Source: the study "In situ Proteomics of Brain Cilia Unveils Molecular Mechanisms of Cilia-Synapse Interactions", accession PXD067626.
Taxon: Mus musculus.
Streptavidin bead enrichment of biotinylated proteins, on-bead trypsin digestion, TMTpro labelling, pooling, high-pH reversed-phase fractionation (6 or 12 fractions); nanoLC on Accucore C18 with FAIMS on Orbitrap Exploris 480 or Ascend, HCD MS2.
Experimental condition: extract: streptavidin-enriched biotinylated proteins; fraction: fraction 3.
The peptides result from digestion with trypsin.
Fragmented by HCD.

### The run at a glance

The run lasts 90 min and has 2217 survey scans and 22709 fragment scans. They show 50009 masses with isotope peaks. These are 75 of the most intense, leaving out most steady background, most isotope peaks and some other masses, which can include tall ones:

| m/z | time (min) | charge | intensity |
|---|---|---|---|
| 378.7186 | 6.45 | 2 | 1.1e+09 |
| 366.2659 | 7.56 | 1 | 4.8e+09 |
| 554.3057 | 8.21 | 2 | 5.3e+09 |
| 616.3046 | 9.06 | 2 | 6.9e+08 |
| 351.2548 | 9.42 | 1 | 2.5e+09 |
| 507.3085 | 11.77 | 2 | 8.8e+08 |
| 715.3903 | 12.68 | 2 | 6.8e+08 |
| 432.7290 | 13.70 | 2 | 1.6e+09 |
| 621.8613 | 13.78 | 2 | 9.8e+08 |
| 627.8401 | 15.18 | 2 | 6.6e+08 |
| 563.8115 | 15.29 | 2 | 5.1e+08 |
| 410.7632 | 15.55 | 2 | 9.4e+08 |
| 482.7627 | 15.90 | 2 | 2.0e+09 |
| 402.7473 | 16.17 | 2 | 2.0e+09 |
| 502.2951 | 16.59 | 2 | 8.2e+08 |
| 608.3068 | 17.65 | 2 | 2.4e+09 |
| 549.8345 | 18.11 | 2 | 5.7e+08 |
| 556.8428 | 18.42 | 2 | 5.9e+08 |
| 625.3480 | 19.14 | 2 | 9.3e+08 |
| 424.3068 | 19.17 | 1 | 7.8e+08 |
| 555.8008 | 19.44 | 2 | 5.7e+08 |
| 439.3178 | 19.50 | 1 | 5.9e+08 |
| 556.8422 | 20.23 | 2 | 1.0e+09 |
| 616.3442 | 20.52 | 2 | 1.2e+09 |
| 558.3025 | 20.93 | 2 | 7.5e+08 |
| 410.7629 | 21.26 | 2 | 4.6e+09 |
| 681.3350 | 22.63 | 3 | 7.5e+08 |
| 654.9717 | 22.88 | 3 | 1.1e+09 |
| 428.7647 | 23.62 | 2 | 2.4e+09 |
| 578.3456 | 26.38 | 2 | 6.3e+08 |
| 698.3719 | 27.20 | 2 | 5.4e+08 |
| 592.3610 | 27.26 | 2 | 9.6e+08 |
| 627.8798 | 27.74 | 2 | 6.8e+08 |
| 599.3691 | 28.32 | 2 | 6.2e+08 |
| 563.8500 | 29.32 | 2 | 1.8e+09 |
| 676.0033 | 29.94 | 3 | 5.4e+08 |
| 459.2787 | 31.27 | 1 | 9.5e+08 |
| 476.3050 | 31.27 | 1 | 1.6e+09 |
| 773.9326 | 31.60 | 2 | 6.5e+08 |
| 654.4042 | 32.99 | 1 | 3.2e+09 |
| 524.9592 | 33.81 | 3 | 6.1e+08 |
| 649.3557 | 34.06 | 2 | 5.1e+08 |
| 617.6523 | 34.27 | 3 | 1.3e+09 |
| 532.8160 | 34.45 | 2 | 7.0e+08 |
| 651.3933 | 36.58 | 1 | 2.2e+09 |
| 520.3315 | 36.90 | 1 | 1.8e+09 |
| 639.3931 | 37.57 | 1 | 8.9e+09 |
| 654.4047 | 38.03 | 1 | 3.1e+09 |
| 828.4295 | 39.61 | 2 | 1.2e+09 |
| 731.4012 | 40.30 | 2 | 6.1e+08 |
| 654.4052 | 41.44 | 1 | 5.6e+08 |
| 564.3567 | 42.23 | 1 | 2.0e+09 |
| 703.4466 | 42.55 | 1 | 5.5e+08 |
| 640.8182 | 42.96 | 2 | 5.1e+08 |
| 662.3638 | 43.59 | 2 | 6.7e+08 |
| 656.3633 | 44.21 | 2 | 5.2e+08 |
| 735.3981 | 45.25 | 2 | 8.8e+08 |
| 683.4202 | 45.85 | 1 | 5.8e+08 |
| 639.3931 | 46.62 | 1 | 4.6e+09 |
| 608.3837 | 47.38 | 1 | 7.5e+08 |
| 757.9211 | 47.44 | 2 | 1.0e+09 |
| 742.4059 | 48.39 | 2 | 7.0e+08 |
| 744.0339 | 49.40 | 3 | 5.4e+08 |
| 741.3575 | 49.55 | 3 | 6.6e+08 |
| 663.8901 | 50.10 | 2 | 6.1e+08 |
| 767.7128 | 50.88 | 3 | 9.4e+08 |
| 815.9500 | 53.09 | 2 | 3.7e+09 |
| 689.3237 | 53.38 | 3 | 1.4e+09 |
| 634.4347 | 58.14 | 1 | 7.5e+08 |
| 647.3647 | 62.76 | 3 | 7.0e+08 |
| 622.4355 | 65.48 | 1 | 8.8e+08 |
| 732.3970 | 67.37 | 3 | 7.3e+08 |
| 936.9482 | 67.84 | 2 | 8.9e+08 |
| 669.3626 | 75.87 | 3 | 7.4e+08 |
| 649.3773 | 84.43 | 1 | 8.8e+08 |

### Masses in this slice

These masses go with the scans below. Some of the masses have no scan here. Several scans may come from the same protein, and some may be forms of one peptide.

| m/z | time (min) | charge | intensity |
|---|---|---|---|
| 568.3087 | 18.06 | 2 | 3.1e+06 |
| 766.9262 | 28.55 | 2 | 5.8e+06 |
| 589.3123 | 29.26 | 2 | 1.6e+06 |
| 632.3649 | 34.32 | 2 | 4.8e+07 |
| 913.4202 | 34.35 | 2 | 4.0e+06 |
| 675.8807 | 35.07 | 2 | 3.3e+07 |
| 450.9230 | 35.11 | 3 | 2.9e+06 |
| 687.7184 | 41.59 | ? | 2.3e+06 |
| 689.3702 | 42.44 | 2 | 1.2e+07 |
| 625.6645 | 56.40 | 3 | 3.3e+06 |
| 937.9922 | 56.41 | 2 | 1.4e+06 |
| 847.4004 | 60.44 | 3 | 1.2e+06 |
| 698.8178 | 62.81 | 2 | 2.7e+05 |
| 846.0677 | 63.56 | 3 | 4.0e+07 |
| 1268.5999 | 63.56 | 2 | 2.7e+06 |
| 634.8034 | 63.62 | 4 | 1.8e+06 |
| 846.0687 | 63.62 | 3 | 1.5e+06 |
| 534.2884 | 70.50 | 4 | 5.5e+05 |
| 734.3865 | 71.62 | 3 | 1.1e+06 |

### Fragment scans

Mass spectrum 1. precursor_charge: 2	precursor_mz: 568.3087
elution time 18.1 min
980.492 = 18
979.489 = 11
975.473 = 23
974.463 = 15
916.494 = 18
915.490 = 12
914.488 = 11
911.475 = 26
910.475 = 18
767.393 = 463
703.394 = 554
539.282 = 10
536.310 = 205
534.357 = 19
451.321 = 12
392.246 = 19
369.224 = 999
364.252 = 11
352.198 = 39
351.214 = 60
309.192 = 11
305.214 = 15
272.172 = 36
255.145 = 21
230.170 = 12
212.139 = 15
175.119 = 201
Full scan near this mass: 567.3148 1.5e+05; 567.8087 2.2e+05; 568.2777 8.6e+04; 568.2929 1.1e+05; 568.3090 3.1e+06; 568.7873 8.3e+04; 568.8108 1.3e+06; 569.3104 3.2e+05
Proposed peptide: (+304.21)-SM(+15.99)IDPPR
Estimated probability: 0.99
Competing matches: n/a
Protein: Sodium/potassium-transporting ATPase subunit alpha-3 (Atp1a3, Q6PIC6) (or a close relative)
Peak labels:
980.492 = 18 (?)
979.489 = 11 (?)
975.473 = 23 (?)
974.463 = 15 (?)
916.494 = 18 (?)
915.490 = 12 (?)
914.488 = 11 (?)
911.475 = 26 (?)
910.475 = 18 (?)
767.393 = 463 (b4)
703.394 = 554 (b4-CH4SO)
539.282 = 10 (b2)
536.310 = 205 (precursor-CH4SO^2+)
534.357 = 19 (?)
451.321 = 12 (?)
392.246 = 19 (b1)
369.224 = 999 (y3)
364.252 = 11 (a1)
352.198 = 39 (y3-NH3)
351.214 = 60 (y3-H2O)
309.192 = 11 (?)
305.214 = 15 (intact tag)
272.172 = 36 (y2)
255.145 = 21 (y2-NH3)
230.170 = 12 (?)
212.139 = 15 (?)
175.119 = 201 (y1)

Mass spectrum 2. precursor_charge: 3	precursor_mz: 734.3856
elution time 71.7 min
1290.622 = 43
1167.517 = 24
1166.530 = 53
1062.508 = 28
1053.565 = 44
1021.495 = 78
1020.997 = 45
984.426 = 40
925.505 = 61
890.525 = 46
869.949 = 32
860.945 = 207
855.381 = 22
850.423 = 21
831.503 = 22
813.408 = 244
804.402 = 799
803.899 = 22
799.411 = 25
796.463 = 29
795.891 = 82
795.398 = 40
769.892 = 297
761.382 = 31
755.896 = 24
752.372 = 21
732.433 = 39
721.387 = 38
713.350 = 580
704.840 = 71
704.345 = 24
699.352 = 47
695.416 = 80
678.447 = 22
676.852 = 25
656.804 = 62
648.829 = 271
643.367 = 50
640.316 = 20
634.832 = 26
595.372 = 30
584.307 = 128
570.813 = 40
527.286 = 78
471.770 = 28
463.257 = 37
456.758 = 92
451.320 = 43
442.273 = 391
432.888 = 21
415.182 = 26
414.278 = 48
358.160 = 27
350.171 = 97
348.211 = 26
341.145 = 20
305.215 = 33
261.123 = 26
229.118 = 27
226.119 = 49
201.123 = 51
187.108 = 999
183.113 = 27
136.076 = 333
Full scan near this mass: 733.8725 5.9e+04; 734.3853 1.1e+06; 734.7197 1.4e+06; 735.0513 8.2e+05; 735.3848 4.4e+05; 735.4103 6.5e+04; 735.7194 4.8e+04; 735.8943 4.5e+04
Proposed peptide: (+304.21)-HPGVTEQNEELSILYPA
Estimated probability: 0.99
Competing matches: n/a
Protein: Rab3 GTPase-activating protein non-catalytic subunit (Rab3gap2, Q8BMG7)
Peak labels:
1290.622 = 43 (?)
1167.517 = 24 (?)
1166.530 = 53 (?)
1062.508 = 28 (?)
1053.565 = 44 (b7)
1021.495 = 78 (?)
1020.997 = 45 (?)
984.426 = 40 (?)
925.505 = 61 (b6)
890.525 = 46 (?)
869.949 = 32 (b13^2+)
860.945 = 207 (b13-H2O^2+)
855.381 = 22 (?)
850.423 = 21 (?)
831.503 = 22 (?)
813.408 = 244 (b12^2+)
804.402 = 799 (b12-H2O^2+)
803.899 = 22 (?)
799.411 = 25 (?)
796.463 = 29 (b5)
795.891 = 82 (?)
795.398 = 40 (?)
769.892 = 297 (b11^2+)
761.382 = 31 (b11-NH3^2+)
755.896 = 24 (?)
752.372 = 21 (?)
732.433 = 39 (?)
721.387 = 38 (?)
713.350 = 580 (b10^2+)
704.840 = 71 (b10-NH3^2+)
704.345 = 24 (b10-H2O^2+)
699.352 = 47 (?)
695.416 = 80 (b4)
678.447 = 22 (?)
676.852 = 25 (?)
656.804 = 62 (?)
648.829 = 271 (b9^2+)
643.367 = 50 (?)
640.316 = 20 (b9-NH3^2+)
634.832 = 26 (?)
595.372 = 30 (?)
584.307 = 128 (b8^2+)
570.813 = 40 (?)
527.286 = 78 (b7^2+)
471.770 = 28 (?)
463.257 = 37 (y4)
456.758 = 92 (?)
451.320 = 43 (?)
442.273 = 391 (b1)
432.888 = 21 (?)
415.182 = 26 (?)
414.278 = 48 (a1)
358.160 = 27 (?)
350.171 = 97 (y3)
348.211 = 26 (b4^2+)
341.145 = 20 (?)
305.215 = 33 (intact tag)
261.123 = 26 (internal YP)
229.118 = 27 (?)
226.119 = 49 (?)
201.123 = 51 (internal VT)
187.108 = 999 (y2)
183.113 = 27 (internal VT-H2O)
136.076 = 333 (immonium Y)

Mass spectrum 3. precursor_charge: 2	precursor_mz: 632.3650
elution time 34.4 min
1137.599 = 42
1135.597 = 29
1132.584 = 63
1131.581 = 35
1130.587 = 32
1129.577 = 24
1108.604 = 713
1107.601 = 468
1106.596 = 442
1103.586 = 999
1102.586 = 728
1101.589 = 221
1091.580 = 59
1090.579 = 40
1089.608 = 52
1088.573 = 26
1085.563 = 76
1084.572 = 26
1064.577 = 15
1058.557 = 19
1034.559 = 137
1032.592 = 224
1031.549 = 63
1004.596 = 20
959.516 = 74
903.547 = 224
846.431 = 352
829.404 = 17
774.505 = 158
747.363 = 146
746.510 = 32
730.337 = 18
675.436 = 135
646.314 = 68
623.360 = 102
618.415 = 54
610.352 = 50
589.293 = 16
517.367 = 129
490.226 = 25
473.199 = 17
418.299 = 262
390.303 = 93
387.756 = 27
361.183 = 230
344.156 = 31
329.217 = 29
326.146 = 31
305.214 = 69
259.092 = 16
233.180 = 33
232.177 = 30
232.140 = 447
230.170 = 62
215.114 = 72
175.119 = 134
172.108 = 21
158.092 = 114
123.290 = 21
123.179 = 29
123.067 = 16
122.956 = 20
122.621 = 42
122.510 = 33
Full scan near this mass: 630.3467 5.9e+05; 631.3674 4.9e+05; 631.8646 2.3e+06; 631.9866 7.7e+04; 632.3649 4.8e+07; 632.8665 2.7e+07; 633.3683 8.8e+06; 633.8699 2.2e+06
Proposed peptide: (+304.21)-IVTGVEEGR
Estimated probability: 0.99
Competing matches: n/a
Protein: Sodium/potassium-transporting ATPase subunit alpha-3 (Atp1a3, Q6PIC6) (or a close relative)
Peak labels:
1137.599 = 42 (?)
1135.597 = 29 (?)
1132.584 = 63 (?)
1131.581 = 35 (?)
1130.587 = 32 (?)
1129.577 = 24 (?)
1108.604 = 713 (?)
1107.601 = 468 (?)
1106.596 = 442 (?)
1103.586 = 999 (?)
1102.586 = 728 (?)
1101.589 = 221 (?)
1091.580 = 59 (?)
1090.579 = 40 (?)
1089.608 = 52 (b8)
1088.573 = 26 (?)
1085.563 = 76 (?)
1084.572 = 26 (?)
1064.577 = 15 (?)
1058.557 = 19 (?)
1034.559 = 137 (?)
1032.592 = 224 (b7)
1031.549 = 63 (?)
1004.596 = 20 (a7)
959.516 = 74 (?)
903.547 = 224 (b6)
846.431 = 352 (y8)
829.404 = 17 (y8-NH3)
774.505 = 158 (b5)
747.363 = 146 (y7)
746.510 = 32 (a5)
730.337 = 18 (y7-NH3)
675.436 = 135 (b4)
646.314 = 68 (y6)
623.360 = 102 (precursor-H2O^2+)
618.415 = 54 (b3)
610.352 = 50 (?)
589.293 = 16 (y5)
517.367 = 129 (b2)
490.226 = 25 (y4)
473.199 = 17 (y4-NH3)
418.299 = 262 (b1)
390.303 = 93 (a1)
387.756 = 27 (?)
361.183 = 230 (y3)
344.156 = 31 (y3-NH3)
329.217 = 29 (?)
326.146 = 31 (?)
305.214 = 69 (intact tag)
259.092 = 16 (?)
233.180 = 33 (?)
232.177 = 30 (?)
232.140 = 447 (y2)
230.170 = 62 (?)
215.114 = 72 (y2-NH3)
175.119 = 134 (y1)
172.108 = 21 (?)
158.092 = 114 (y1-NH3)
123.290 = 21 (?)
123.179 = 29 (?)
123.067 = 16 (?)
122.956 = 20 (?)
122.621 = 42 (?)
122.510 = 33 (?)

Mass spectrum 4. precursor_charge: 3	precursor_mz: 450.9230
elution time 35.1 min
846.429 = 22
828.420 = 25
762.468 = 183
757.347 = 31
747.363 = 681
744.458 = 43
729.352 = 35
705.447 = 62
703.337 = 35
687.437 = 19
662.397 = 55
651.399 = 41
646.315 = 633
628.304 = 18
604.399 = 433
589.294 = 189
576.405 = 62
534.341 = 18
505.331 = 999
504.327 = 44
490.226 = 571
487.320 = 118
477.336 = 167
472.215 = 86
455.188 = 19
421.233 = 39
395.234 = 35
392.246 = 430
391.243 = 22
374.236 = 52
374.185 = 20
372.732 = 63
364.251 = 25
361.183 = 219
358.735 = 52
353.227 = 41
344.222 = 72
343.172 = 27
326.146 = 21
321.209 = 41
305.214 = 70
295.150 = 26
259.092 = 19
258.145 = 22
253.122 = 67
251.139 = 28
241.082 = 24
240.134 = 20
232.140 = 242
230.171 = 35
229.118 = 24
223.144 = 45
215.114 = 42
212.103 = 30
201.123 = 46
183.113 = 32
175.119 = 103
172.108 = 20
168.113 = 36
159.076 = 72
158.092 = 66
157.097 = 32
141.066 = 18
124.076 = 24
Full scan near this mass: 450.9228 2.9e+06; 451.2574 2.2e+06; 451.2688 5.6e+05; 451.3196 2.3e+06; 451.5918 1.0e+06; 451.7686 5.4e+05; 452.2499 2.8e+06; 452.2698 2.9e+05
Compared with scan 3, this peptide measures about 87.03 Da heavier. Shared peaks include that scan's y1, y2, y3, y4, y5, y6, y7 and y8. Moved by the same mass: scan 3's b1 to 505.331 (b2 here), b2 to 604.399 (b3 here), b3 to 705.447 (b4 here), b4 to 762.468 (b5 here).
Proposed peptide: (+304.21)-SIVTGVEEGR
Estimated probability: 0.99
Competing matches: n/a
Protein: Sodium/potassium-transporting ATPase subunit alpha-3 (Atp1a3, Q6PIC6) (or a close relative)
Peak labels:
846.429 = 22 (y8)
828.420 = 25 (y8-H2O)
762.468 = 183 (b5)
757.347 = 31 (?)
747.363 = 681 (y7)
744.458 = 43 (b5-H2O)
729.352 = 35 (y7-H2O)
705.447 = 62 (b4)
703.337 = 35 (?)
687.437 = 19 (b4-H2O)
662.397 = 55 (?)
651.399 = 41 (?)
646.315 = 633 (y6)
628.304 = 18 (y6-H2O)
604.399 = 433 (b3)
589.294 = 189 (y5)
576.405 = 62 (a3)
534.341 = 18 (?)
505.331 = 999 (b2)
504.327 = 44 (?)
490.226 = 571 (y4)
487.320 = 118 (b2-H2O)
477.336 = 167 (a2)
472.215 = 86 (y4-H2O)
455.188 = 19 (?)
421.233 = 39 (?)
395.234 = 35 (?)
392.246 = 430 (b1)
391.243 = 22 (?)
374.236 = 52 (?)
374.185 = 20 (y7^2+)
372.732 = 63 (?)
364.251 = 25 (a1)
361.183 = 219 (y3)
358.735 = 52 (?)
353.227 = 41 (?)
344.222 = 72 (?)
343.172 = 27 (y3-H2O)
326.146 = 21 (?)
321.209 = 41 (?)
305.214 = 70 (intact tag)
295.150 = 26 (y5^2+)
259.092 = 19 (internal EE)
258.145 = 22 (internal VTG)
253.122 = 67 (?)
251.139 = 28 (?)
241.082 = 24 (internal EE-H2O)
240.134 = 20 (internal VTG-H2O)
232.140 = 242 (y2)
230.171 = 35 (?)
229.118 = 24 (internal VE)
223.144 = 45 (?)
215.114 = 42 (y2-NH3)
212.103 = 30 (?)
201.123 = 46 (internal VT)
183.113 = 32 (internal VT-H2O)
175.119 = 103 (y1)
172.108 = 20 (?)
168.113 = 36 (?)
159.076 = 72 (internal TG)
158.092 = 66 (y1-NH3)
157.097 = 32 (internal GV)
141.066 = 18 (internal TG-H2O)
124.076 = 24 (?)

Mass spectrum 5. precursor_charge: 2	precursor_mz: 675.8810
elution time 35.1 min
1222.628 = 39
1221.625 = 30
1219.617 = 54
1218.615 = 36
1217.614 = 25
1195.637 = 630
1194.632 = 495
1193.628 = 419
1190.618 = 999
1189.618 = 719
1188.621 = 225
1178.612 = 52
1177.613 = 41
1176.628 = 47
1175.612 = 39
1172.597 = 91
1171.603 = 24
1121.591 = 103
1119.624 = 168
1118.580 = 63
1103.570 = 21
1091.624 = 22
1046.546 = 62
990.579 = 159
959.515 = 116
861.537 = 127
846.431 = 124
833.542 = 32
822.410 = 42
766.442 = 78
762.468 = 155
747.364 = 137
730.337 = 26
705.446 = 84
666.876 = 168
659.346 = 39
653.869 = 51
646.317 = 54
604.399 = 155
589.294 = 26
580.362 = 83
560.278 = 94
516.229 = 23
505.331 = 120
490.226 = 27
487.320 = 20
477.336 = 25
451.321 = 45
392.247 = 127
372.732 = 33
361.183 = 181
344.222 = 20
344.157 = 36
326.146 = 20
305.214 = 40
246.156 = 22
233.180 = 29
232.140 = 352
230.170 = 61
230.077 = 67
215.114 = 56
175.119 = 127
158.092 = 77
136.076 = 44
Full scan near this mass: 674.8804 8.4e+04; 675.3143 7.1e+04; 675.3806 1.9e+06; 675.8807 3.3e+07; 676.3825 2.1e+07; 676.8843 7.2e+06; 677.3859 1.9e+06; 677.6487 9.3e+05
Same neutral mass as scan 4, at another charge and at about the same time. The peaks in common include that scan's y1, y2, y3, y4, y5, y6, y7 and y8.
Proposed peptide: (+304.21)-SIVTGVEEGR
Estimated probability: 0.99
Competing matches: n/a
Protein: Sodium/potassium-transporting ATPase subunit alpha-3 (Atp1a3, Q6PIC6) (or a close relative)
Peak labels:
1222.628 = 39 (?)
1221.625 = 30 (?)
1219.617 = 54 (?)
1218.615 = 36 (?)
1217.614 = 25 (?)
1195.637 = 630 (?)
1194.632 = 495 (?)
1193.628 = 419 (?)
1190.618 = 999 (?)
1189.618 = 719 (?)
1188.621 = 225 (?)
1178.612 = 52 (?)
1177.613 = 41 (?)
1176.628 = 47 (?)
1175.612 = 39 (?)
1172.597 = 91 (?)
1171.603 = 24 (?)
1121.591 = 103 (?)
1119.624 = 168 (b8)
1118.580 = 63 (?)
1103.570 = 21 (?)
1091.624 = 22 (a8)
1046.546 = 62 (?)
990.579 = 159 (b7)
959.515 = 116 (y9)
861.537 = 127 (b6)
846.431 = 124 (y8)
833.542 = 32 (a6)
822.410 = 42 (?)
766.442 = 78 (?)
762.468 = 155 (b5)
747.364 = 137 (y7)
730.337 = 26 (y7-NH3)
705.446 = 84 (b4)
666.876 = 168 (precursor-H2O^2+)
659.346 = 39 (?)
653.869 = 51 (?)
646.317 = 54 (y6)
604.399 = 155 (b3)
589.294 = 26 (y5)
580.362 = 83 (?)
560.278 = 94 (?)
516.229 = 23 (?)
505.331 = 120 (b2)
490.226 = 27 (y4)
487.320 = 20 (b2-H2O)
477.336 = 25 (a2)
451.321 = 45 (?)
392.247 = 127 (b1)
372.732 = 33 (?)
361.183 = 181 (y3)
344.222 = 20 (?)
344.157 = 36 (y3-NH3)
326.146 = 20 (?)
305.214 = 40 (intact tag)
246.156 = 22 (?)
233.180 = 29 (?)
232.140 = 352 (y2)
230.170 = 61 (?)
230.077 = 67 (?)
215.114 = 56 (y2-NH3)
175.119 = 127 (y1)
158.092 = 77 (y1-NH3)
136.076 = 44 (?)

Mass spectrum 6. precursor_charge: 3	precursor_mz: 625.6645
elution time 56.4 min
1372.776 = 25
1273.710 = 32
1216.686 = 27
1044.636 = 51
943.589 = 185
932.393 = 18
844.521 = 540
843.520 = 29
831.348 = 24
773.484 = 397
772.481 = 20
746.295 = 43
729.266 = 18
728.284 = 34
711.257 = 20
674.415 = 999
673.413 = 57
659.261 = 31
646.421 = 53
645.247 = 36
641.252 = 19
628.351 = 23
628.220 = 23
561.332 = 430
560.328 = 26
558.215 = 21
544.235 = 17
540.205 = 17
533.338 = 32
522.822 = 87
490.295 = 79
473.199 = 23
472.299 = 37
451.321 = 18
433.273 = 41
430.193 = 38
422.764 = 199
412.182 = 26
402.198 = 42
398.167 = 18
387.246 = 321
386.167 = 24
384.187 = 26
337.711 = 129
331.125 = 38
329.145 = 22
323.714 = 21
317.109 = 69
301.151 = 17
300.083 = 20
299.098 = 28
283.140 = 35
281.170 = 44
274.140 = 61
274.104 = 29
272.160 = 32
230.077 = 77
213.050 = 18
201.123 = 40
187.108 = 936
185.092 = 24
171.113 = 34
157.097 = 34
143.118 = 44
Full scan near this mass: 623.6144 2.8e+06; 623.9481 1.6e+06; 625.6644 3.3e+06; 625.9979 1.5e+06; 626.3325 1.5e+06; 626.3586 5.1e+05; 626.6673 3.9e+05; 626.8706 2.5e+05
Proposed peptide: (+304.21)-QGAIVAVTGDGVNDSPA
Estimated probability: 0.99
Competing matches: n/a
Protein: Sodium/potassium-transporting ATPase subunit alpha-3 (Atp1a3, Q6PIC6) (or a close relative)
Peak labels:
1372.776 = 25 (b12)
1273.710 = 32 (b11)
1216.686 = 27 (b10)
1044.636 = 51 (b8)
943.589 = 185 (b7)
932.393 = 18 (y10)
844.521 = 540 (b6)
843.520 = 29 (?)
831.348 = 24 (y9)
773.484 = 397 (b5)
772.481 = 20 (?)
746.295 = 43 (?)
729.266 = 18 (?)
728.284 = 34 (?)
711.257 = 20 (?)
674.415 = 999 (b4)
673.413 = 57 (?)
659.261 = 31 (?)
646.421 = 53 (a4)
645.247 = 36 (?)
641.252 = 19 (?)
628.351 = 23 (?)
628.220 = 23 (?)
561.332 = 430 (b3)
560.328 = 26 (?)
558.215 = 21 (?)
544.235 = 17 (?)
540.205 = 17 (?)
533.338 = 32 (a3)
522.822 = 87 (?)
490.295 = 79 (b2)
473.199 = 23 (?)
472.299 = 37 (?)
451.321 = 18 (?)
433.273 = 41 (b1)
430.193 = 38 (?)
422.764 = 199 (?)
412.182 = 26 (?)
402.198 = 42 (?)
398.167 = 18 (?)
387.246 = 321 (?)
386.167 = 24 (internal DGVN)
384.187 = 26 (?)
337.711 = 129 (?)
331.125 = 38 (internal TGDG)
329.145 = 22 (internal VND)
323.714 = 21 (?)
317.109 = 69 (internal NDS)
301.151 = 17 (?)
300.083 = 20 (?)
299.098 = 28 (internal NDS-H2O)
283.140 = 35 (?)
281.170 = 44 (?)
274.140 = 61 (y3)
274.104 = 29 (internal TGD)
272.160 = 32 (internal AVT)
230.077 = 77 (internal ND)
213.050 = 18 (?)
201.123 = 40 (internal VT)
187.108 = 936 (y2)
185.092 = 24 (internal SP)
171.113 = 34 (internal VA)
157.097 = 34 (internal GV)
143.118 = 44 (internal VA-CO)

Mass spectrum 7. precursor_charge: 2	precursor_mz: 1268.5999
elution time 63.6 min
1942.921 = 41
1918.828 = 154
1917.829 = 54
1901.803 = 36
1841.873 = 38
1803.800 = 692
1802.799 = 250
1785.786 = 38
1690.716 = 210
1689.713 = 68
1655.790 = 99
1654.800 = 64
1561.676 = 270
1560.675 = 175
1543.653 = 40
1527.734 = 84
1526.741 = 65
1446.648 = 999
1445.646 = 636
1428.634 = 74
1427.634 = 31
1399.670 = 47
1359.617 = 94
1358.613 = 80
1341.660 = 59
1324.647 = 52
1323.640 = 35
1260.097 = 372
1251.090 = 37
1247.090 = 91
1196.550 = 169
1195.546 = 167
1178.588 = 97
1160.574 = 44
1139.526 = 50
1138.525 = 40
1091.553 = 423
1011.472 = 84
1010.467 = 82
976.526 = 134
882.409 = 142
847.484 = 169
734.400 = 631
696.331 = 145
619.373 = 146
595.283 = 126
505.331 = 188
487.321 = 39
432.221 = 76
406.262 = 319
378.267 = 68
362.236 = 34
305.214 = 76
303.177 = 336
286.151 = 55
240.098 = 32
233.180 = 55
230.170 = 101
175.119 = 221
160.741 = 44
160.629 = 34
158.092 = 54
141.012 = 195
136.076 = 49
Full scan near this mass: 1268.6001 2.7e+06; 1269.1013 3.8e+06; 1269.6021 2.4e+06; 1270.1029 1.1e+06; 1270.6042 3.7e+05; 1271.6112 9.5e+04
Proposed peptide: (+304.21)-TVNDLEDSYGQQWTYEQR
Estimated probability: 0.99
Competing matches: n/a
Protein: Sodium/potassium-transporting ATPase subunit alpha-3 (Atp1a3, Q6PIC6)
Peak labels:
1942.921 = 41 (?)
1918.828 = 154 (?)
1917.829 = 54 (y15)
1901.803 = 36 (?)
1841.873 = 38 (?)
1803.800 = 692 (?)
1802.799 = 250 (y14)
1785.786 = 38 (y14-NH3)
1690.716 = 210 (?)
1689.713 = 68 (y13)
1655.790 = 99 (b12 isotope)
1654.800 = 64 (b12)
1561.676 = 270 (y12 isotope)
1560.675 = 175 (y12)
1543.653 = 40 (y12-NH3)
1527.734 = 84 (b11 isotope)
1526.741 = 65 (b11)
1446.648 = 999 (y11 isotope)
1445.646 = 636 (y11)
1428.634 = 74 (?)
1427.634 = 31 (y11-H2O)
1399.670 = 47 (?)
1359.617 = 94 (y10 isotope)
1358.613 = 80 (y10)
1341.660 = 59 (b9)
1324.647 = 52 (b9-H2O isotope)
1323.640 = 35 (b9-H2O)
1260.097 = 372 (precursor-NH3^2+)
1251.090 = 37 (?)
1247.090 = 91 (?)
1196.550 = 169 (y9 isotope)
1195.546 = 167 (y9)
1178.588 = 97 (b8)
1160.574 = 44 (b8-H2O)
1139.526 = 50 (y8 isotope)
1138.525 = 40 (y8)
1091.553 = 423 (b7)
1011.472 = 84 (y7 isotope)
1010.467 = 82 (y7)
976.526 = 134 (b6)
882.409 = 142 (y6)
847.484 = 169 (b5)
734.400 = 631 (b4)
696.331 = 145 (y5)
619.373 = 146 (b3)
595.283 = 126 (y4)
505.331 = 188 (b2)
487.321 = 39 (b2-H2O)
432.221 = 76 (y3)
406.262 = 319 (b1)
378.267 = 68 (a1)
362.236 = 34 (?)
305.214 = 76 (intact tag)
303.177 = 336 (y2)
286.151 = 55 (y2-NH3)
240.098 = 32 (?)
233.180 = 55 (?)
230.170 = 101 (?)
175.119 = 221 (y1)
160.741 = 44 (?)
160.629 = 34 (?)
158.092 = 54 (y1-NH3)
141.012 = 195 (?)
136.076 = 49 (immonium Y)

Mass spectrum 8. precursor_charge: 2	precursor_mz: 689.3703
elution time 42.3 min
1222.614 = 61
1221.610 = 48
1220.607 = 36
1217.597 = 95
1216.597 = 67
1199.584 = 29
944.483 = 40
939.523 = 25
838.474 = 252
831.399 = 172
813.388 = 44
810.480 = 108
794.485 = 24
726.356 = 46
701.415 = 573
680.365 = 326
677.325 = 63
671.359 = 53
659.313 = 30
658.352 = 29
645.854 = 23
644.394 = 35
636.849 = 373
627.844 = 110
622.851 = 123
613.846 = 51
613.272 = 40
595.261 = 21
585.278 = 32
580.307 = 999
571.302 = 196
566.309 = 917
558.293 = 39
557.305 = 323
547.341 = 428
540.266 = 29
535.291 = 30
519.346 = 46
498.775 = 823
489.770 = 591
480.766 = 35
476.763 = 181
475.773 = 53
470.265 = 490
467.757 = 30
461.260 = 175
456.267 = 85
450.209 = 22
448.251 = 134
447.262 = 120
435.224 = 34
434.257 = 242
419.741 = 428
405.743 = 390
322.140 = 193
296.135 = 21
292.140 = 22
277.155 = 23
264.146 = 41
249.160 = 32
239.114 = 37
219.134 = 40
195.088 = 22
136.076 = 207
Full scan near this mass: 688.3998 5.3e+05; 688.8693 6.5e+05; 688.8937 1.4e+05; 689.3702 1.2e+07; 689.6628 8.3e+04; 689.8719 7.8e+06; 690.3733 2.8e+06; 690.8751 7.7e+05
Proposed peptide: (+304.21)-ELPGHTGYLS
Estimated probability: 0.99
Competing matches: n/a
Protein: Guanine nucleotide-binding protein G(I)/G(S)/G(T) subunit beta-2 (Gnb2, P62880) (or a close relative)
Peak labels:
1222.614 = 61 (?)
1221.610 = 48 (?)
1220.607 = 36 (?)
1217.597 = 95 (?)
1216.597 = 67 (?)
1199.584 = 29 (?)
944.483 = 40 (y9)
939.523 = 25 (b6)
838.474 = 252 (b5)
831.399 = 172 (y8)
813.388 = 44 (y8-H2O)
810.480 = 108 (a5)
794.485 = 24 (?)
726.356 = 46 (?)
701.415 = 573 (b4)
680.365 = 326 (precursor-H2O^2+)
677.325 = 63 (y6)
671.359 = 53 (?)
659.313 = 30 (y6-H2O)
658.352 = 29 (?)
645.854 = 23 (?)
644.394 = 35 (b3)
636.849 = 373 (b9^2+)
627.844 = 110 (b9-H2O^2+)
622.851 = 123 (?)
613.846 = 51 (?)
613.272 = 40 (internal PGHTGY)
595.261 = 21 (?)
585.278 = 32 (?)
580.307 = 999 (b8^2+)
571.302 = 196 (b8-H2O^2+)
566.309 = 917 (?)
558.293 = 39 (?)
557.305 = 323 (?)
547.341 = 428 (b2)
540.266 = 29 (y5)
535.291 = 30 (?)
519.346 = 46 (a2)
498.775 = 823 (b7^2+)
489.770 = 591 (b7-H2O^2+)
480.766 = 35 (?)
476.763 = 181 (?)
475.773 = 53 (?)
470.265 = 490 (b6^2+)
467.757 = 30 (?)
461.260 = 175 (b6-H2O^2+)
456.267 = 85 (?)
450.209 = 22 (internal PGHTG)
448.251 = 134 (?)
447.262 = 120 (?)
435.224 = 34 (internal TGYL)
434.257 = 242 (b1)
419.741 = 428 (b5^2+)
405.743 = 390 (?)
322.140 = 193 (internal TGY)
296.135 = 21 (internal GHT)
292.140 = 22 (internal PGH)
277.155 = 23 (internal YL)
264.146 = 41 (?)
249.160 = 32 (internal YL-CO)
239.114 = 37 (internal HT)
219.134 = 40 (y2)
195.088 = 22 (internal GH)
136.076 = 207 (immonium Y)

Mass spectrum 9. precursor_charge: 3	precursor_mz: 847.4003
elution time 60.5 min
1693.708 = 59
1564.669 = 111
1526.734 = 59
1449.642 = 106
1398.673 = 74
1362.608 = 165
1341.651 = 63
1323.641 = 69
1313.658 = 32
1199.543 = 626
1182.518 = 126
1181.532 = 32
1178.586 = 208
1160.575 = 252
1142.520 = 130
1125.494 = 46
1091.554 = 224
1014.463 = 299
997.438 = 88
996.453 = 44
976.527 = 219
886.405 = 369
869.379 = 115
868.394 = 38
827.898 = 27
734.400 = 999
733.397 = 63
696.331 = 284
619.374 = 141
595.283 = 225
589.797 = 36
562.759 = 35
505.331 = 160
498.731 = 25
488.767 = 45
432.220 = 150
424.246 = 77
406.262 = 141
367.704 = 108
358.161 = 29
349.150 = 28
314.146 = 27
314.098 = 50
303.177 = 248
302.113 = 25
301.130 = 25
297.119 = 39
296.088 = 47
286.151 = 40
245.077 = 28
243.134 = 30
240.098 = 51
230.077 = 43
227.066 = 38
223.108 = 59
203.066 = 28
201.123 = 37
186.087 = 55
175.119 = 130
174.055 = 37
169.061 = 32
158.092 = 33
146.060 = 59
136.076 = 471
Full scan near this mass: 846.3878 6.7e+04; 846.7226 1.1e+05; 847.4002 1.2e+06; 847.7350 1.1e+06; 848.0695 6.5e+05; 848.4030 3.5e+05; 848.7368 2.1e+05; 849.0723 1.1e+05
Compared with scan 7, this peptide measures about 3.99 Da heavier. Recurring here: scan 7's b8, b9, b11, y1, y2, y3, y4 and y5. Shifted by that mass: scan 7's y6 to 886.405, y7 to 1014.463, y8 to 1142.520, y9 to 1199.543, y10 to 1362.608.
Proposed peptide: (+304.21)-TVNDLEDSYGQQW(+3.99)TYEQR
Estimated probability: 0.90
Competing matches: n/a
Protein: Sodium/potassium-transporting ATPase subunit alpha-3 (Atp1a3, Q6PIC6)
Peak labels:
1693.708 = 59 (y13)
1564.669 = 111 (y12)
1526.734 = 59 (b11)
1449.642 = 106 (y11)
1398.673 = 74 (b10)
1362.608 = 165 (y10)
1341.651 = 63 (b9)
1323.641 = 69 (b9-H2O)
1313.658 = 32 (a9)
1199.543 = 626 (y9)
1182.518 = 126 (y9-NH3)
1181.532 = 32 (y9-H2O)
1178.586 = 208 (b8)
1160.575 = 252 (b8-H2O)
1142.520 = 130 (y8)
1125.494 = 46 (y8-NH3)
1091.554 = 224 (b7)
1014.463 = 299 (y7)
997.438 = 88 (y7-NH3)
996.453 = 44 (y7-H2O)
976.527 = 219 (b6)
886.405 = 369 (y6)
869.379 = 115 (y6-NH3)
868.394 = 38 (y6-H2O)
827.898 = 27 (?)
734.400 = 999 (b4)
733.397 = 63 (?)
696.331 = 284 (y5)
619.374 = 141 (b3)
595.283 = 225 (y4)
589.797 = 36 (?)
562.759 = 35 (y8-H2O^2+)
505.331 = 160 (b2)
498.731 = 25 (y7-H2O^2+)
488.767 = 45 (?)
432.220 = 150 (y3)
424.246 = 77 (?)
406.262 = 141 (b1)
367.704 = 108 (?)
358.161 = 29 (internal DLE)
349.150 = 28 (internal YGQ)
314.146 = 27 (internal GQQ)
314.098 = 50 (?)
303.177 = 248 (y2)
302.113 = 25 (?)
301.130 = 25 (?)
297.119 = 39 (?)
296.088 = 47 (?)
286.151 = 40 (y2-NH3)
245.077 = 28 (internal ED)
243.134 = 30 (internal LE)
240.098 = 51 (?)
230.077 = 43 (internal ND)
227.066 = 38 (internal ED-H2O)
223.108 = 59 (?)
203.066 = 28 (internal DS)
201.123 = 37 (?)
186.087 = 55 (internal GQ)
175.119 = 130 (y1)
174.055 = 37 (?)
169.061 = 32 (?)
158.092 = 33 (y1-NH3)
146.060 = 59 (?)
136.076 = 471 (immonium Y)

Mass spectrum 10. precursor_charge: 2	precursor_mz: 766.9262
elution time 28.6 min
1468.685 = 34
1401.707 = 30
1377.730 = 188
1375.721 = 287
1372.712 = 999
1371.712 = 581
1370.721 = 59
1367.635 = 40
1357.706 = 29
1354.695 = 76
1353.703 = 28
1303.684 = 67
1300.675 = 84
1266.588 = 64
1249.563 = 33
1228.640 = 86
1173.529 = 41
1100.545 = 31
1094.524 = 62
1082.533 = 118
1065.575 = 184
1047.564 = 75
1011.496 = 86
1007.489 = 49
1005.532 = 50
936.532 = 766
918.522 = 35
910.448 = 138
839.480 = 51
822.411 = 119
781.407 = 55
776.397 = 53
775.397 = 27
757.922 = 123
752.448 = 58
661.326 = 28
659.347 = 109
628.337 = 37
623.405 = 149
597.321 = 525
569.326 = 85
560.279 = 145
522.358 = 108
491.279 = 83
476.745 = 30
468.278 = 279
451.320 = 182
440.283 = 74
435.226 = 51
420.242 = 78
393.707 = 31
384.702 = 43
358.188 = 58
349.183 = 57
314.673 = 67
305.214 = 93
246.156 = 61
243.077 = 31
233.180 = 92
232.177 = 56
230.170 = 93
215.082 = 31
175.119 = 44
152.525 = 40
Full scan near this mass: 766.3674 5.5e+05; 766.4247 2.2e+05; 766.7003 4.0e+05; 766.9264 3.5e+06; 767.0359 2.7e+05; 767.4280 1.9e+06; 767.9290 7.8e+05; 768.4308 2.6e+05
Proposed peptide: (+304.21)-YEPSETAK(+304.21)
Estimated probability: 0.99
Competing matches: n/a
Protein: 1-phosphatidylinositol 4,5-bisphosphate phosphodiesterase delta-1 (Plcd1, Q8R3B1)
Peak labels:
1468.685 = 34 (?)
1401.707 = 30 (?)
1377.730 = 188 (?)
1375.721 = 287 (?)
1372.712 = 999 (?)
1371.712 = 581 (?)
1370.721 = 59 (?)
1367.635 = 40 (?)
1357.706 = 29 (?)
1354.695 = 76 (?)
1353.703 = 28 (?)
1303.684 = 67 (?)
1300.675 = 84 (?)
1266.588 = 64 (?)
1249.563 = 33 (?)
1228.640 = 86 (?)
1173.529 = 41 (?)
1100.545 = 31 (?)
1094.524 = 62 (?)
1082.533 = 118 (b7)
1065.575 = 184 (y7)
1047.564 = 75 (y7-H2O)
1011.496 = 86 (b6)
1007.489 = 49 (?)
1005.532 = 50 (?)
936.532 = 766 (y6)
918.522 = 35 (y6-H2O)
910.448 = 138 (b5)
839.480 = 51 (y5)
822.411 = 119 (?)
781.407 = 55 (b4)
776.397 = 53 (?)
775.397 = 27 (?)
757.922 = 123 (precursor-H2O^2+)
752.448 = 58 (y4)
661.326 = 28 (?)
659.347 = 109 (?)
628.337 = 37 (?)
623.405 = 149 (y3)
597.321 = 525 (b2)
569.326 = 85 (a2)
560.279 = 145 (?)
522.358 = 108 (y2)
491.279 = 83 (?)
476.745 = 30 (?)
468.278 = 279 (b1)
451.320 = 182 (y1)
440.283 = 74 (a1)
435.226 = 51 (?)
420.242 = 78 (y5^2+)
393.707 = 31 (?)
384.702 = 43 (?)
358.188 = 58 (?)
349.183 = 57 (?)
314.673 = 67 (?)
305.214 = 93 (intact tag)
246.156 = 61 (?)
243.077 = 31 (?)
233.180 = 92 (?)
232.177 = 56 (?)
230.170 = 93 (?)
215.082 = 31 (?)
175.119 = 44 (?)
152.525 = 40 (?)

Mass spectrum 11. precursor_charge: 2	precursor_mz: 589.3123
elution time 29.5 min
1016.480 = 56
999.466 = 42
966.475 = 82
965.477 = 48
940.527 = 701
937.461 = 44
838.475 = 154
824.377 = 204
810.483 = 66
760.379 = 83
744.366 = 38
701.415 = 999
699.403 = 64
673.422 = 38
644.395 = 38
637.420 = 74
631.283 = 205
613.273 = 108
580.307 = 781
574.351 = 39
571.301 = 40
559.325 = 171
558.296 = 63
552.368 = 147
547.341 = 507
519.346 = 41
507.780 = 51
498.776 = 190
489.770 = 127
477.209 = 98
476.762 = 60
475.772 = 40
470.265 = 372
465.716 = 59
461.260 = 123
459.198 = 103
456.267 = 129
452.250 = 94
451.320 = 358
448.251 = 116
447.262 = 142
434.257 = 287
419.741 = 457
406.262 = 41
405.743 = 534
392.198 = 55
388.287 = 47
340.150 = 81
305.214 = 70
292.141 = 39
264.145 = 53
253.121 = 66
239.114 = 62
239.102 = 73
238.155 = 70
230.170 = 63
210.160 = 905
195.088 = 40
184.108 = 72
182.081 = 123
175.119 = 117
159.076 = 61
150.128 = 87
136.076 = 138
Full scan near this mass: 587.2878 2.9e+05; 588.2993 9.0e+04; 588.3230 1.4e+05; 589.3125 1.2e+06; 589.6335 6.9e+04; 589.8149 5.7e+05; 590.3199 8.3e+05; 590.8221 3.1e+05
Compared with scan 8, the neutral mass is about 200.12 Da lighter. Recurring here: that scan's b1, b2, b3, b4, b5, b5^2+, b6^2+ and b7^2+. Shifted by that mass: scan 8's y5 to 340.150 (y3 here), y6 to 477.209 (y4 here), y8 to 631.283 (y6 here), y9 to 744.366 (y7 here).
Proposed peptide: (+304.21)-ELPGHTGY
Estimated probability: 0.99
Competing matches: n/a
Protein: Guanine nucleotide-binding protein G(I)/G(S)/G(T) subunit beta-2 (Gnb2, P62880) (or a close relative)
Peak labels:
1016.480 = 56 (?)
999.466 = 42 (?)
966.475 = 82 (?)
965.477 = 48 (?)
940.527 = 701 (?)
937.461 = 44 (?)
838.475 = 154 (b5)
824.377 = 204 (?)
810.483 = 66 (a5)
760.379 = 83 (?)
744.366 = 38 (y7)
701.415 = 999 (b4)
699.403 = 64 (?)
673.422 = 38 (a4)
644.395 = 38 (b3)
637.420 = 74 (?)
631.283 = 205 (y6)
613.273 = 108 (y6-H2O)
580.307 = 781 (precursor-H2O^2+)
574.351 = 39 (?)
571.301 = 40 (?)
559.325 = 171 (?)
558.296 = 63 (?)
552.368 = 147 (?)
547.341 = 507 (b2)
519.346 = 41 (a2)
507.780 = 51 (?)
498.776 = 190 (b7^2+)
489.770 = 127 (b7-H2O^2+)
477.209 = 98 (y4)
476.762 = 60 (?)
475.772 = 40 (?)
470.265 = 372 (b6^2+)
465.716 = 59 (?)
461.260 = 123 (b6-H2O^2+)
459.198 = 103 (y4-H2O)
456.267 = 129 (?)
452.250 = 94 (?)
451.320 = 358 (?)
448.251 = 116 (?)
447.262 = 142 (?)
434.257 = 287 (b1)
419.741 = 457 (b5^2+)
406.262 = 41 (a1)
405.743 = 534 (?)
392.198 = 55 (?)
388.287 = 47 (?)
340.150 = 81 (y3)
305.214 = 70 (intact tag)
292.141 = 39 (internal PGH)
264.145 = 53 (?)
253.121 = 66 (?)
239.114 = 62 (internal HT)
239.102 = 73 (y2)
238.155 = 70 (?)
230.170 = 63 (?)
210.160 = 905 (?)
195.088 = 40 (internal GH)
184.108 = 72 (?)
182.081 = 123 (y1)
175.119 = 117 (?)
159.076 = 61 (internal TG)
150.128 = 87 (?)
136.076 = 138 (immonium Y)

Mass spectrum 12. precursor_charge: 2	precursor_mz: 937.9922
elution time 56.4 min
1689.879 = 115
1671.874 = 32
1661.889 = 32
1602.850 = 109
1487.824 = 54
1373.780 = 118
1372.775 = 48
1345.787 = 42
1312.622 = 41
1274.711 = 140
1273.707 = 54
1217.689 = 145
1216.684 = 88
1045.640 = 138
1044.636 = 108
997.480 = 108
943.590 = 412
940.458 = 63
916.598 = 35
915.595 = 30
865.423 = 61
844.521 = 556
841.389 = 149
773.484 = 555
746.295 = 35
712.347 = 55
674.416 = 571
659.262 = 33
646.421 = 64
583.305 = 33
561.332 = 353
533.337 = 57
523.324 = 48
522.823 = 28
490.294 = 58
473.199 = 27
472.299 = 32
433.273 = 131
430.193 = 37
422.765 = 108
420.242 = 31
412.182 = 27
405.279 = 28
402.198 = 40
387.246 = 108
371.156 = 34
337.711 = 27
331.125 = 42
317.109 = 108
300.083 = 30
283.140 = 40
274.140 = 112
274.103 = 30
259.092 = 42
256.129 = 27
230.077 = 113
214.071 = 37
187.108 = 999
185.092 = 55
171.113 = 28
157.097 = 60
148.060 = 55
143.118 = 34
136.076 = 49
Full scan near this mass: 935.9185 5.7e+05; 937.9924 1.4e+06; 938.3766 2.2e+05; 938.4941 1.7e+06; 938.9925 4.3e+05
The same neutral mass as scan 6, at another charge and at about the same time. Recurring here: scan 6's b6, b7, b8, b10, b11, b12, y2 and y3.
Proposed peptide: (+304.21)-QGAIVAVTGDGVNDSPA
Estimated probability: 0.99
Competing matches: n/a
Protein: Sodium/potassium-transporting ATPase subunit alpha-3 (Atp1a3, Q6PIC6) (or a close relative)
Peak labels:
1689.879 = 115 (?)
1671.874 = 32 (?)
1661.889 = 32 (?)
1602.850 = 109 (?)
1487.824 = 54 (?)
1373.780 = 118 (?)
1372.775 = 48 (b12)
1345.787 = 42 (?)
1312.622 = 41 (?)
1274.711 = 140 (?)
1273.707 = 54 (b11)
1217.689 = 145 (?)
1216.684 = 88 (b10)
1045.640 = 138 (b8 isotope)
1044.636 = 108 (b8)
997.480 = 108 (?)
943.590 = 412 (b7)
940.458 = 63 (?)
916.598 = 35 (?)
915.595 = 30 (a7)
865.423 = 61 (?)
844.521 = 556 (b6)
841.389 = 149 (?)
773.484 = 555 (b5)
746.295 = 35 (?)
712.347 = 55 (?)
674.416 = 571 (b4)
659.262 = 33 (?)
646.421 = 64 (a4)
583.305 = 33 (?)
561.332 = 353 (b3)
533.337 = 57 (a3)
523.324 = 48 (?)
522.823 = 28 (?)
490.294 = 58 (b2)
473.199 = 27 (?)
472.299 = 32 (?)
433.273 = 131 (b1)
430.193 = 37 (?)
422.765 = 108 (?)
420.242 = 31 (?)
412.182 = 27 (?)
405.279 = 28 (a1)
402.198 = 40 (?)
387.246 = 108 (?)
371.156 = 34 (y4-H2O)
337.711 = 27 (?)
331.125 = 42 (internal TGDG)
317.109 = 108 (internal NDS)
300.083 = 30 (?)
283.140 = 40 (?)
274.140 = 112 (y3)
274.103 = 30 (internal TGD)
259.092 = 42 (?)
256.129 = 27 (y3-H2O)
230.077 = 113 (internal ND)
214.071 = 37 (?)
187.108 = 999 (y2)
185.092 = 55 (internal SP)
171.113 = 28 (internal VA)
157.097 = 60 (internal GV)
148.060 = 55 (?)
143.118 = 34 (internal VA-CO)
136.076 = 49 (?)

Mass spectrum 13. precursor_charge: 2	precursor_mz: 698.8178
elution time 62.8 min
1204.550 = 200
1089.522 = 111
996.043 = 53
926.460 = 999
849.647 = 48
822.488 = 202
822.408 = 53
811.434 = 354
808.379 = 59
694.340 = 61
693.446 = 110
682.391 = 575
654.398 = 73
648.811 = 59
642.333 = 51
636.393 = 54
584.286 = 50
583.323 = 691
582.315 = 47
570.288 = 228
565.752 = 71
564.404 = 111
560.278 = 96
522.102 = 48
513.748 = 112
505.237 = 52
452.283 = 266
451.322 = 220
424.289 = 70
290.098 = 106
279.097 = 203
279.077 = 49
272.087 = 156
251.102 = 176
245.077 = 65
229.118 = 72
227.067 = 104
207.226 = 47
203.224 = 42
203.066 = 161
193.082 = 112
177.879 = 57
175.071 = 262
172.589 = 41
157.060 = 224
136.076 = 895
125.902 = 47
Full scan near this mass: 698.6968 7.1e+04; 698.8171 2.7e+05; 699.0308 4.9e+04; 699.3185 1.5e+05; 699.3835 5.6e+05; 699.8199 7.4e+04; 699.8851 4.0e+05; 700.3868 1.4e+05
Proposed peptide: (+304.21)-FMVEDYDSS
Estimated probability: 0.99
Competing matches: n/a
Protein: 1-phosphatidylinositol 4,5-bisphosphate phosphodiesterase delta-1 (Plcd1, Q8R3B1)
Peak labels:
1204.550 = 200 (b7)
1089.522 = 111 (b6)
996.043 = 53 (?)
926.460 = 999 (b5)
849.647 = 48 (?)
822.488 = 202 (?)
822.408 = 53 (?)
811.434 = 354 (b4)
808.379 = 59 (?)
694.340 = 61 (?)
693.446 = 110 (?)
682.391 = 575 (b3)
654.398 = 73 (a3)
648.811 = 59 (?)
642.333 = 51 (?)
636.393 = 54 (?)
584.286 = 50 (?)
583.323 = 691 (b2)
582.315 = 47 (?)
570.288 = 228 (?)
565.752 = 71 (?)
564.404 = 111 (?)
560.278 = 96 (?)
522.102 = 48 (?)
513.748 = 112 (?)
505.237 = 52 (?)
452.283 = 266 (b1)
451.322 = 220 (?)
424.289 = 70 (a1)
290.098 = 106 (y3-H2O)
279.097 = 203 (internal DY)
279.077 = 49 (?)
272.087 = 156 (?)
251.102 = 176 (internal DY-CO)
245.077 = 65 (internal ED)
229.118 = 72 (internal VE)
227.067 = 104 (internal ED-H2O)
207.226 = 47 (?)
203.224 = 42 (?)
203.066 = 161 (internal DS)
193.082 = 112 (y2)
177.879 = 57 (?)
175.071 = 262 (y2-H2O)
172.589 = 41 (?)
157.060 = 224 (?)
136.076 = 895 (immonium Y)
125.902 = 47 (?)

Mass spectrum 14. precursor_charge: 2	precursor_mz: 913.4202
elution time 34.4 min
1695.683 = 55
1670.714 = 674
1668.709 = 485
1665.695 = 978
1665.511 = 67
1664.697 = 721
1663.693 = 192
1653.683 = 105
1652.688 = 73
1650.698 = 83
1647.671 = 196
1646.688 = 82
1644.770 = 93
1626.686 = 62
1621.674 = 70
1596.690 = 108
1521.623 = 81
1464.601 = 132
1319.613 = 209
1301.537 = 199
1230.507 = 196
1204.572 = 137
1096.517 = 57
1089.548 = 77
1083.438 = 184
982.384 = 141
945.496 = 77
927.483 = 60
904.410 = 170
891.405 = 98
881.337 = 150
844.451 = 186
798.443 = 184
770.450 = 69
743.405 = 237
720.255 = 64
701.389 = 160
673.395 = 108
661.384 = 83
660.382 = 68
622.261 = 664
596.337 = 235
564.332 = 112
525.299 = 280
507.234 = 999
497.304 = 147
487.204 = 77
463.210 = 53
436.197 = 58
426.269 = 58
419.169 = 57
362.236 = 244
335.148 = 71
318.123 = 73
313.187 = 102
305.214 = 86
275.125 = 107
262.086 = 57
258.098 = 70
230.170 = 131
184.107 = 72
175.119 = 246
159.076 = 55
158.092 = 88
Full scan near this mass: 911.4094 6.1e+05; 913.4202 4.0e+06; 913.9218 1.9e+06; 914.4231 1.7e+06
Proposed peptide: (+304.21)-GYAFTTGSDDATC(+57.02)R
Estimated probability: 0.99
Competing matches: n/a
Protein: Guanine nucleotide-binding protein G(I)/G(S)/G(T) subunit beta-2 (Gnb2, P62880)
Peak labels:
1695.683 = 55 (?)
1670.714 = 674 (?)
1668.709 = 485 (?)
1665.695 = 978 (?)
1665.511 = 67 (?)
1664.697 = 721 (?)
1663.693 = 192 (?)
1653.683 = 105 (?)
1652.688 = 73 (?)
1650.698 = 83 (?)
1647.671 = 196 (?)
1646.688 = 82 (?)
1644.770 = 93 (?)
1626.686 = 62 (?)
1621.674 = 70 (?)
1596.690 = 108 (?)
1521.623 = 81 (?)
1464.601 = 132 (y13)
1319.613 = 209 (b10)
1301.537 = 199 (y12)
1230.507 = 196 (y11)
1204.572 = 137 (b9)
1096.517 = 57 (?)
1089.548 = 77 (b8)
1083.438 = 184 (y10)
982.384 = 141 (y9)
945.496 = 77 (b6)
927.483 = 60 (b6-H2O)
904.410 = 170 (precursor-H2O^2+)
891.405 = 98 (?)
881.337 = 150 (y8)
844.451 = 186 (b5)
798.443 = 184 (?)
770.450 = 69 (?)
743.405 = 237 (b4)
720.255 = 64 (y6-NH3)
701.389 = 160 (?)
673.395 = 108 (?)
661.384 = 83 (?)
660.382 = 68 (?)
622.261 = 664 (y5)
596.337 = 235 (b3)
564.332 = 112 (?)
525.299 = 280 (b2)
507.234 = 999 (y4)
497.304 = 147 (a2)
487.204 = 77 (?)
463.210 = 53 (?)
436.197 = 58 (y3)
426.269 = 58 (?)
419.169 = 57 (y3-NH3)
362.236 = 244 (b1)
335.148 = 71 (y2)
318.123 = 73 (y2-NH3)
313.187 = 102 (?)
305.214 = 86 (intact tag)
275.125 = 107 (?)
262.086 = 57 (internal TC(+57.02))
258.098 = 70 (?)
230.170 = 131 (?)
184.107 = 72 (?)
175.119 = 246 (y1)
159.076 = 55 (internal TG)
158.092 = 88 (y1-NH3)

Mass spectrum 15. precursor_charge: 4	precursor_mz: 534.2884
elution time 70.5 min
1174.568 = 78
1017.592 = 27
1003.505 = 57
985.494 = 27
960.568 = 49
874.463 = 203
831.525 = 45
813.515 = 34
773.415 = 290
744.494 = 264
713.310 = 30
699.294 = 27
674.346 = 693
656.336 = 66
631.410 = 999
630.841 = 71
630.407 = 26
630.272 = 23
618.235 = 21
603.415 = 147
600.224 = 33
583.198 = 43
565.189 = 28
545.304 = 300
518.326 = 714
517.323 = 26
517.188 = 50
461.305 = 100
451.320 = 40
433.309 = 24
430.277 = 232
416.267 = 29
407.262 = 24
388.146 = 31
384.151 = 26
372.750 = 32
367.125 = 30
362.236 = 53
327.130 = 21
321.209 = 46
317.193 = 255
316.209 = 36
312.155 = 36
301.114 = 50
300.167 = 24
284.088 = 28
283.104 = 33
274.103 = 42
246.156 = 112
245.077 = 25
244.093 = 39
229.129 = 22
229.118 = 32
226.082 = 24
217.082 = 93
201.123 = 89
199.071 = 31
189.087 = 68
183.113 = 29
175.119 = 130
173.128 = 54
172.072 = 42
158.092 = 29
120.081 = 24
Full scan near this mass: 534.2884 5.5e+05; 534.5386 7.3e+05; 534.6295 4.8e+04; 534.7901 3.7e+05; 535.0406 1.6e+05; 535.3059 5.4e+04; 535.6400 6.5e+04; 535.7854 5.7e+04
Proposed peptide: (+304.21)-GVGIISEGNETVEDIAAR
Estimated probability: 0.99
Competing matches: n/a
Protein: Sodium/potassium-transporting ATPase subunit alpha-3 (Atp1a3, Q6PIC6) (or a close relative)
Peak labels:
1174.568 = 78 (y11)
1017.592 = 27 (b8)
1003.505 = 57 (y9)
985.494 = 27 (y9-H2O)
960.568 = 49 (b7)
874.463 = 203 (y8)
831.525 = 45 (b6)
813.515 = 34 (b6-H2O)
773.415 = 290 (y7)
744.494 = 264 (b5)
713.310 = 30 (?)
699.294 = 27 (?)
674.346 = 693 (y6)
656.336 = 66 (y6-H2O)
631.410 = 999 (b4)
630.841 = 71 (?)
630.407 = 26 (?)
630.272 = 23 (?)
618.235 = 21 (?)
603.415 = 147 (a4)
600.224 = 33 (?)
583.198 = 43 (?)
565.189 = 28 (?)
545.304 = 300 (y5)
518.326 = 714 (b3)
517.323 = 26 (?)
517.188 = 50 (?)
461.305 = 100 (b2)
451.320 = 40 (?)
433.309 = 24 (a2)
430.277 = 232 (y4)
416.267 = 29 (?)
407.262 = 24 (?)
388.146 = 31 (internal SEGN)
384.151 = 26 (?)
372.750 = 32 (?)
367.125 = 30 (?)
362.236 = 53 (b1)
327.130 = 21 (?)
321.209 = 46 (?)
317.193 = 255 (y3)
316.209 = 36 (?)
312.155 = 36 (?)
301.114 = 50 (internal EGN)
300.167 = 24 (y3-NH3)
284.088 = 28 (?)
283.104 = 33 (internal EGN-H2O)
274.103 = 42 (internal SEG)
246.156 = 112 (y2)
245.077 = 25 (internal ED)
244.093 = 39 (internal NE)
229.129 = 22 (y2-NH3)
229.118 = 32 (internal VE)
226.082 = 24 (internal NE-H2O)
217.082 = 93 (internal SE)
201.123 = 89 (internal IS)
199.071 = 31 (internal SE-H2O)
189.087 = 68 (internal SE-CO)
183.113 = 29 (internal IS-H2O)
175.119 = 130 (y1)
173.128 = 54 (internal IS-CO)
172.072 = 42 (internal GN)
158.092 = 29 (y1-NH3)
120.081 = 24 (?)

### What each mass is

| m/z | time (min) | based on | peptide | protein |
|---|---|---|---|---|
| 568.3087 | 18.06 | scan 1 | (+304.21)-SM(+15.99)IDPPR | Atp1a3 (or a close relative) |
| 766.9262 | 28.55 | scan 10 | (+304.21)-YEPSETAK(+304.21) | Plcd1 |
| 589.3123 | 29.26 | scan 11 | (+304.21)-ELPGHTGY | Gnb2 (or a close relative) |
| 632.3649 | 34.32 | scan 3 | (+304.21)-IVTGVEEGR | Atp1a3 (or a close relative) |
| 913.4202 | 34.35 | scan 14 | (+304.21)-GYAFTTGSDDATC(+57.02)R | Gnb2 |
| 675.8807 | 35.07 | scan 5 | (+304.21)-SIVTGVEEGR | Atp1a3 (or a close relative) |
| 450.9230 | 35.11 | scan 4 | (+304.21)-SIVTGVEEGR | Atp1a3 (or a close relative) |
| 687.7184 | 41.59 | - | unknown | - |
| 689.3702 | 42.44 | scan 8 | (+304.21)-ELPGHTGYLS | Gnb2 (or a close relative) |
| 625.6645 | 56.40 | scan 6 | (+304.21)-QGAIVAVTGDGVNDSPA | Atp1a3 (or a close relative) |
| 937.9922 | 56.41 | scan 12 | (+304.21)-QGAIVAVTGDGVNDSPA | Atp1a3 (or a close relative) |
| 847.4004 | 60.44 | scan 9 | (+304.21)-TVNDLEDSYGQQW(+3.99)TYEQR | Atp1a3 |
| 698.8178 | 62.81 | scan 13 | (+304.21)-FMVEDYDSS | Plcd1 |
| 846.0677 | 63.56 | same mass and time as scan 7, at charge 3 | (+304.21)-TVNDLEDSYGQQWTYEQR | Atp1a3 |
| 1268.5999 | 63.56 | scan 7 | (+304.21)-TVNDLEDSYGQQWTYEQR | Atp1a3 |
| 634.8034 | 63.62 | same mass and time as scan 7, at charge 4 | (+304.21)-TVNDLEDSYGQQWTYEQR | Atp1a3 |
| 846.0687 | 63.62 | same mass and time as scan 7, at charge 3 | (+304.21)-TVNDLEDSYGQQWTYEQR | Atp1a3 |
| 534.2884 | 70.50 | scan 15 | (+304.21)-GVGIISEGNETVEDIAAR | Atp1a3 (or a close relative) |
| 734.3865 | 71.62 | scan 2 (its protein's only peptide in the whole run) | (+304.21)-HPGVTEQNEELSILYPA | Rab3gap2 (rests on one peptide) |

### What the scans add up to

- Scans 1, 3, 4, 5, 6, 7, 9, 12 and 15: 6 peptides of Sodium/potassium-transporting ATPase subunit alpha-3 (Atp1a3, Q6PIC6). These scans cover residues 580-586, 620-637, 698-714, 747-756 and 884-901 of its 1013 residues. 5 of the peptides could also come from a close relative.
- Scans 8, 11 and 14: 3 peptides of Guanine nucleotide-binding protein G(I)/G(S)/G(T) subunit beta-2 (Gnb2, P62880). These scans cover residues 138-147 and 238-251 of its 340 residues. 2 of the peptides could also come from a close relative.
- Scans 10 and 13: 2 peptides of 1-phosphatidylinositol 4,5-bisphosphate phosphodiesterase delta-1 (Plcd1, Q8R3B1). These scans cover residues 258-265 and 702-710 of its 756 residues.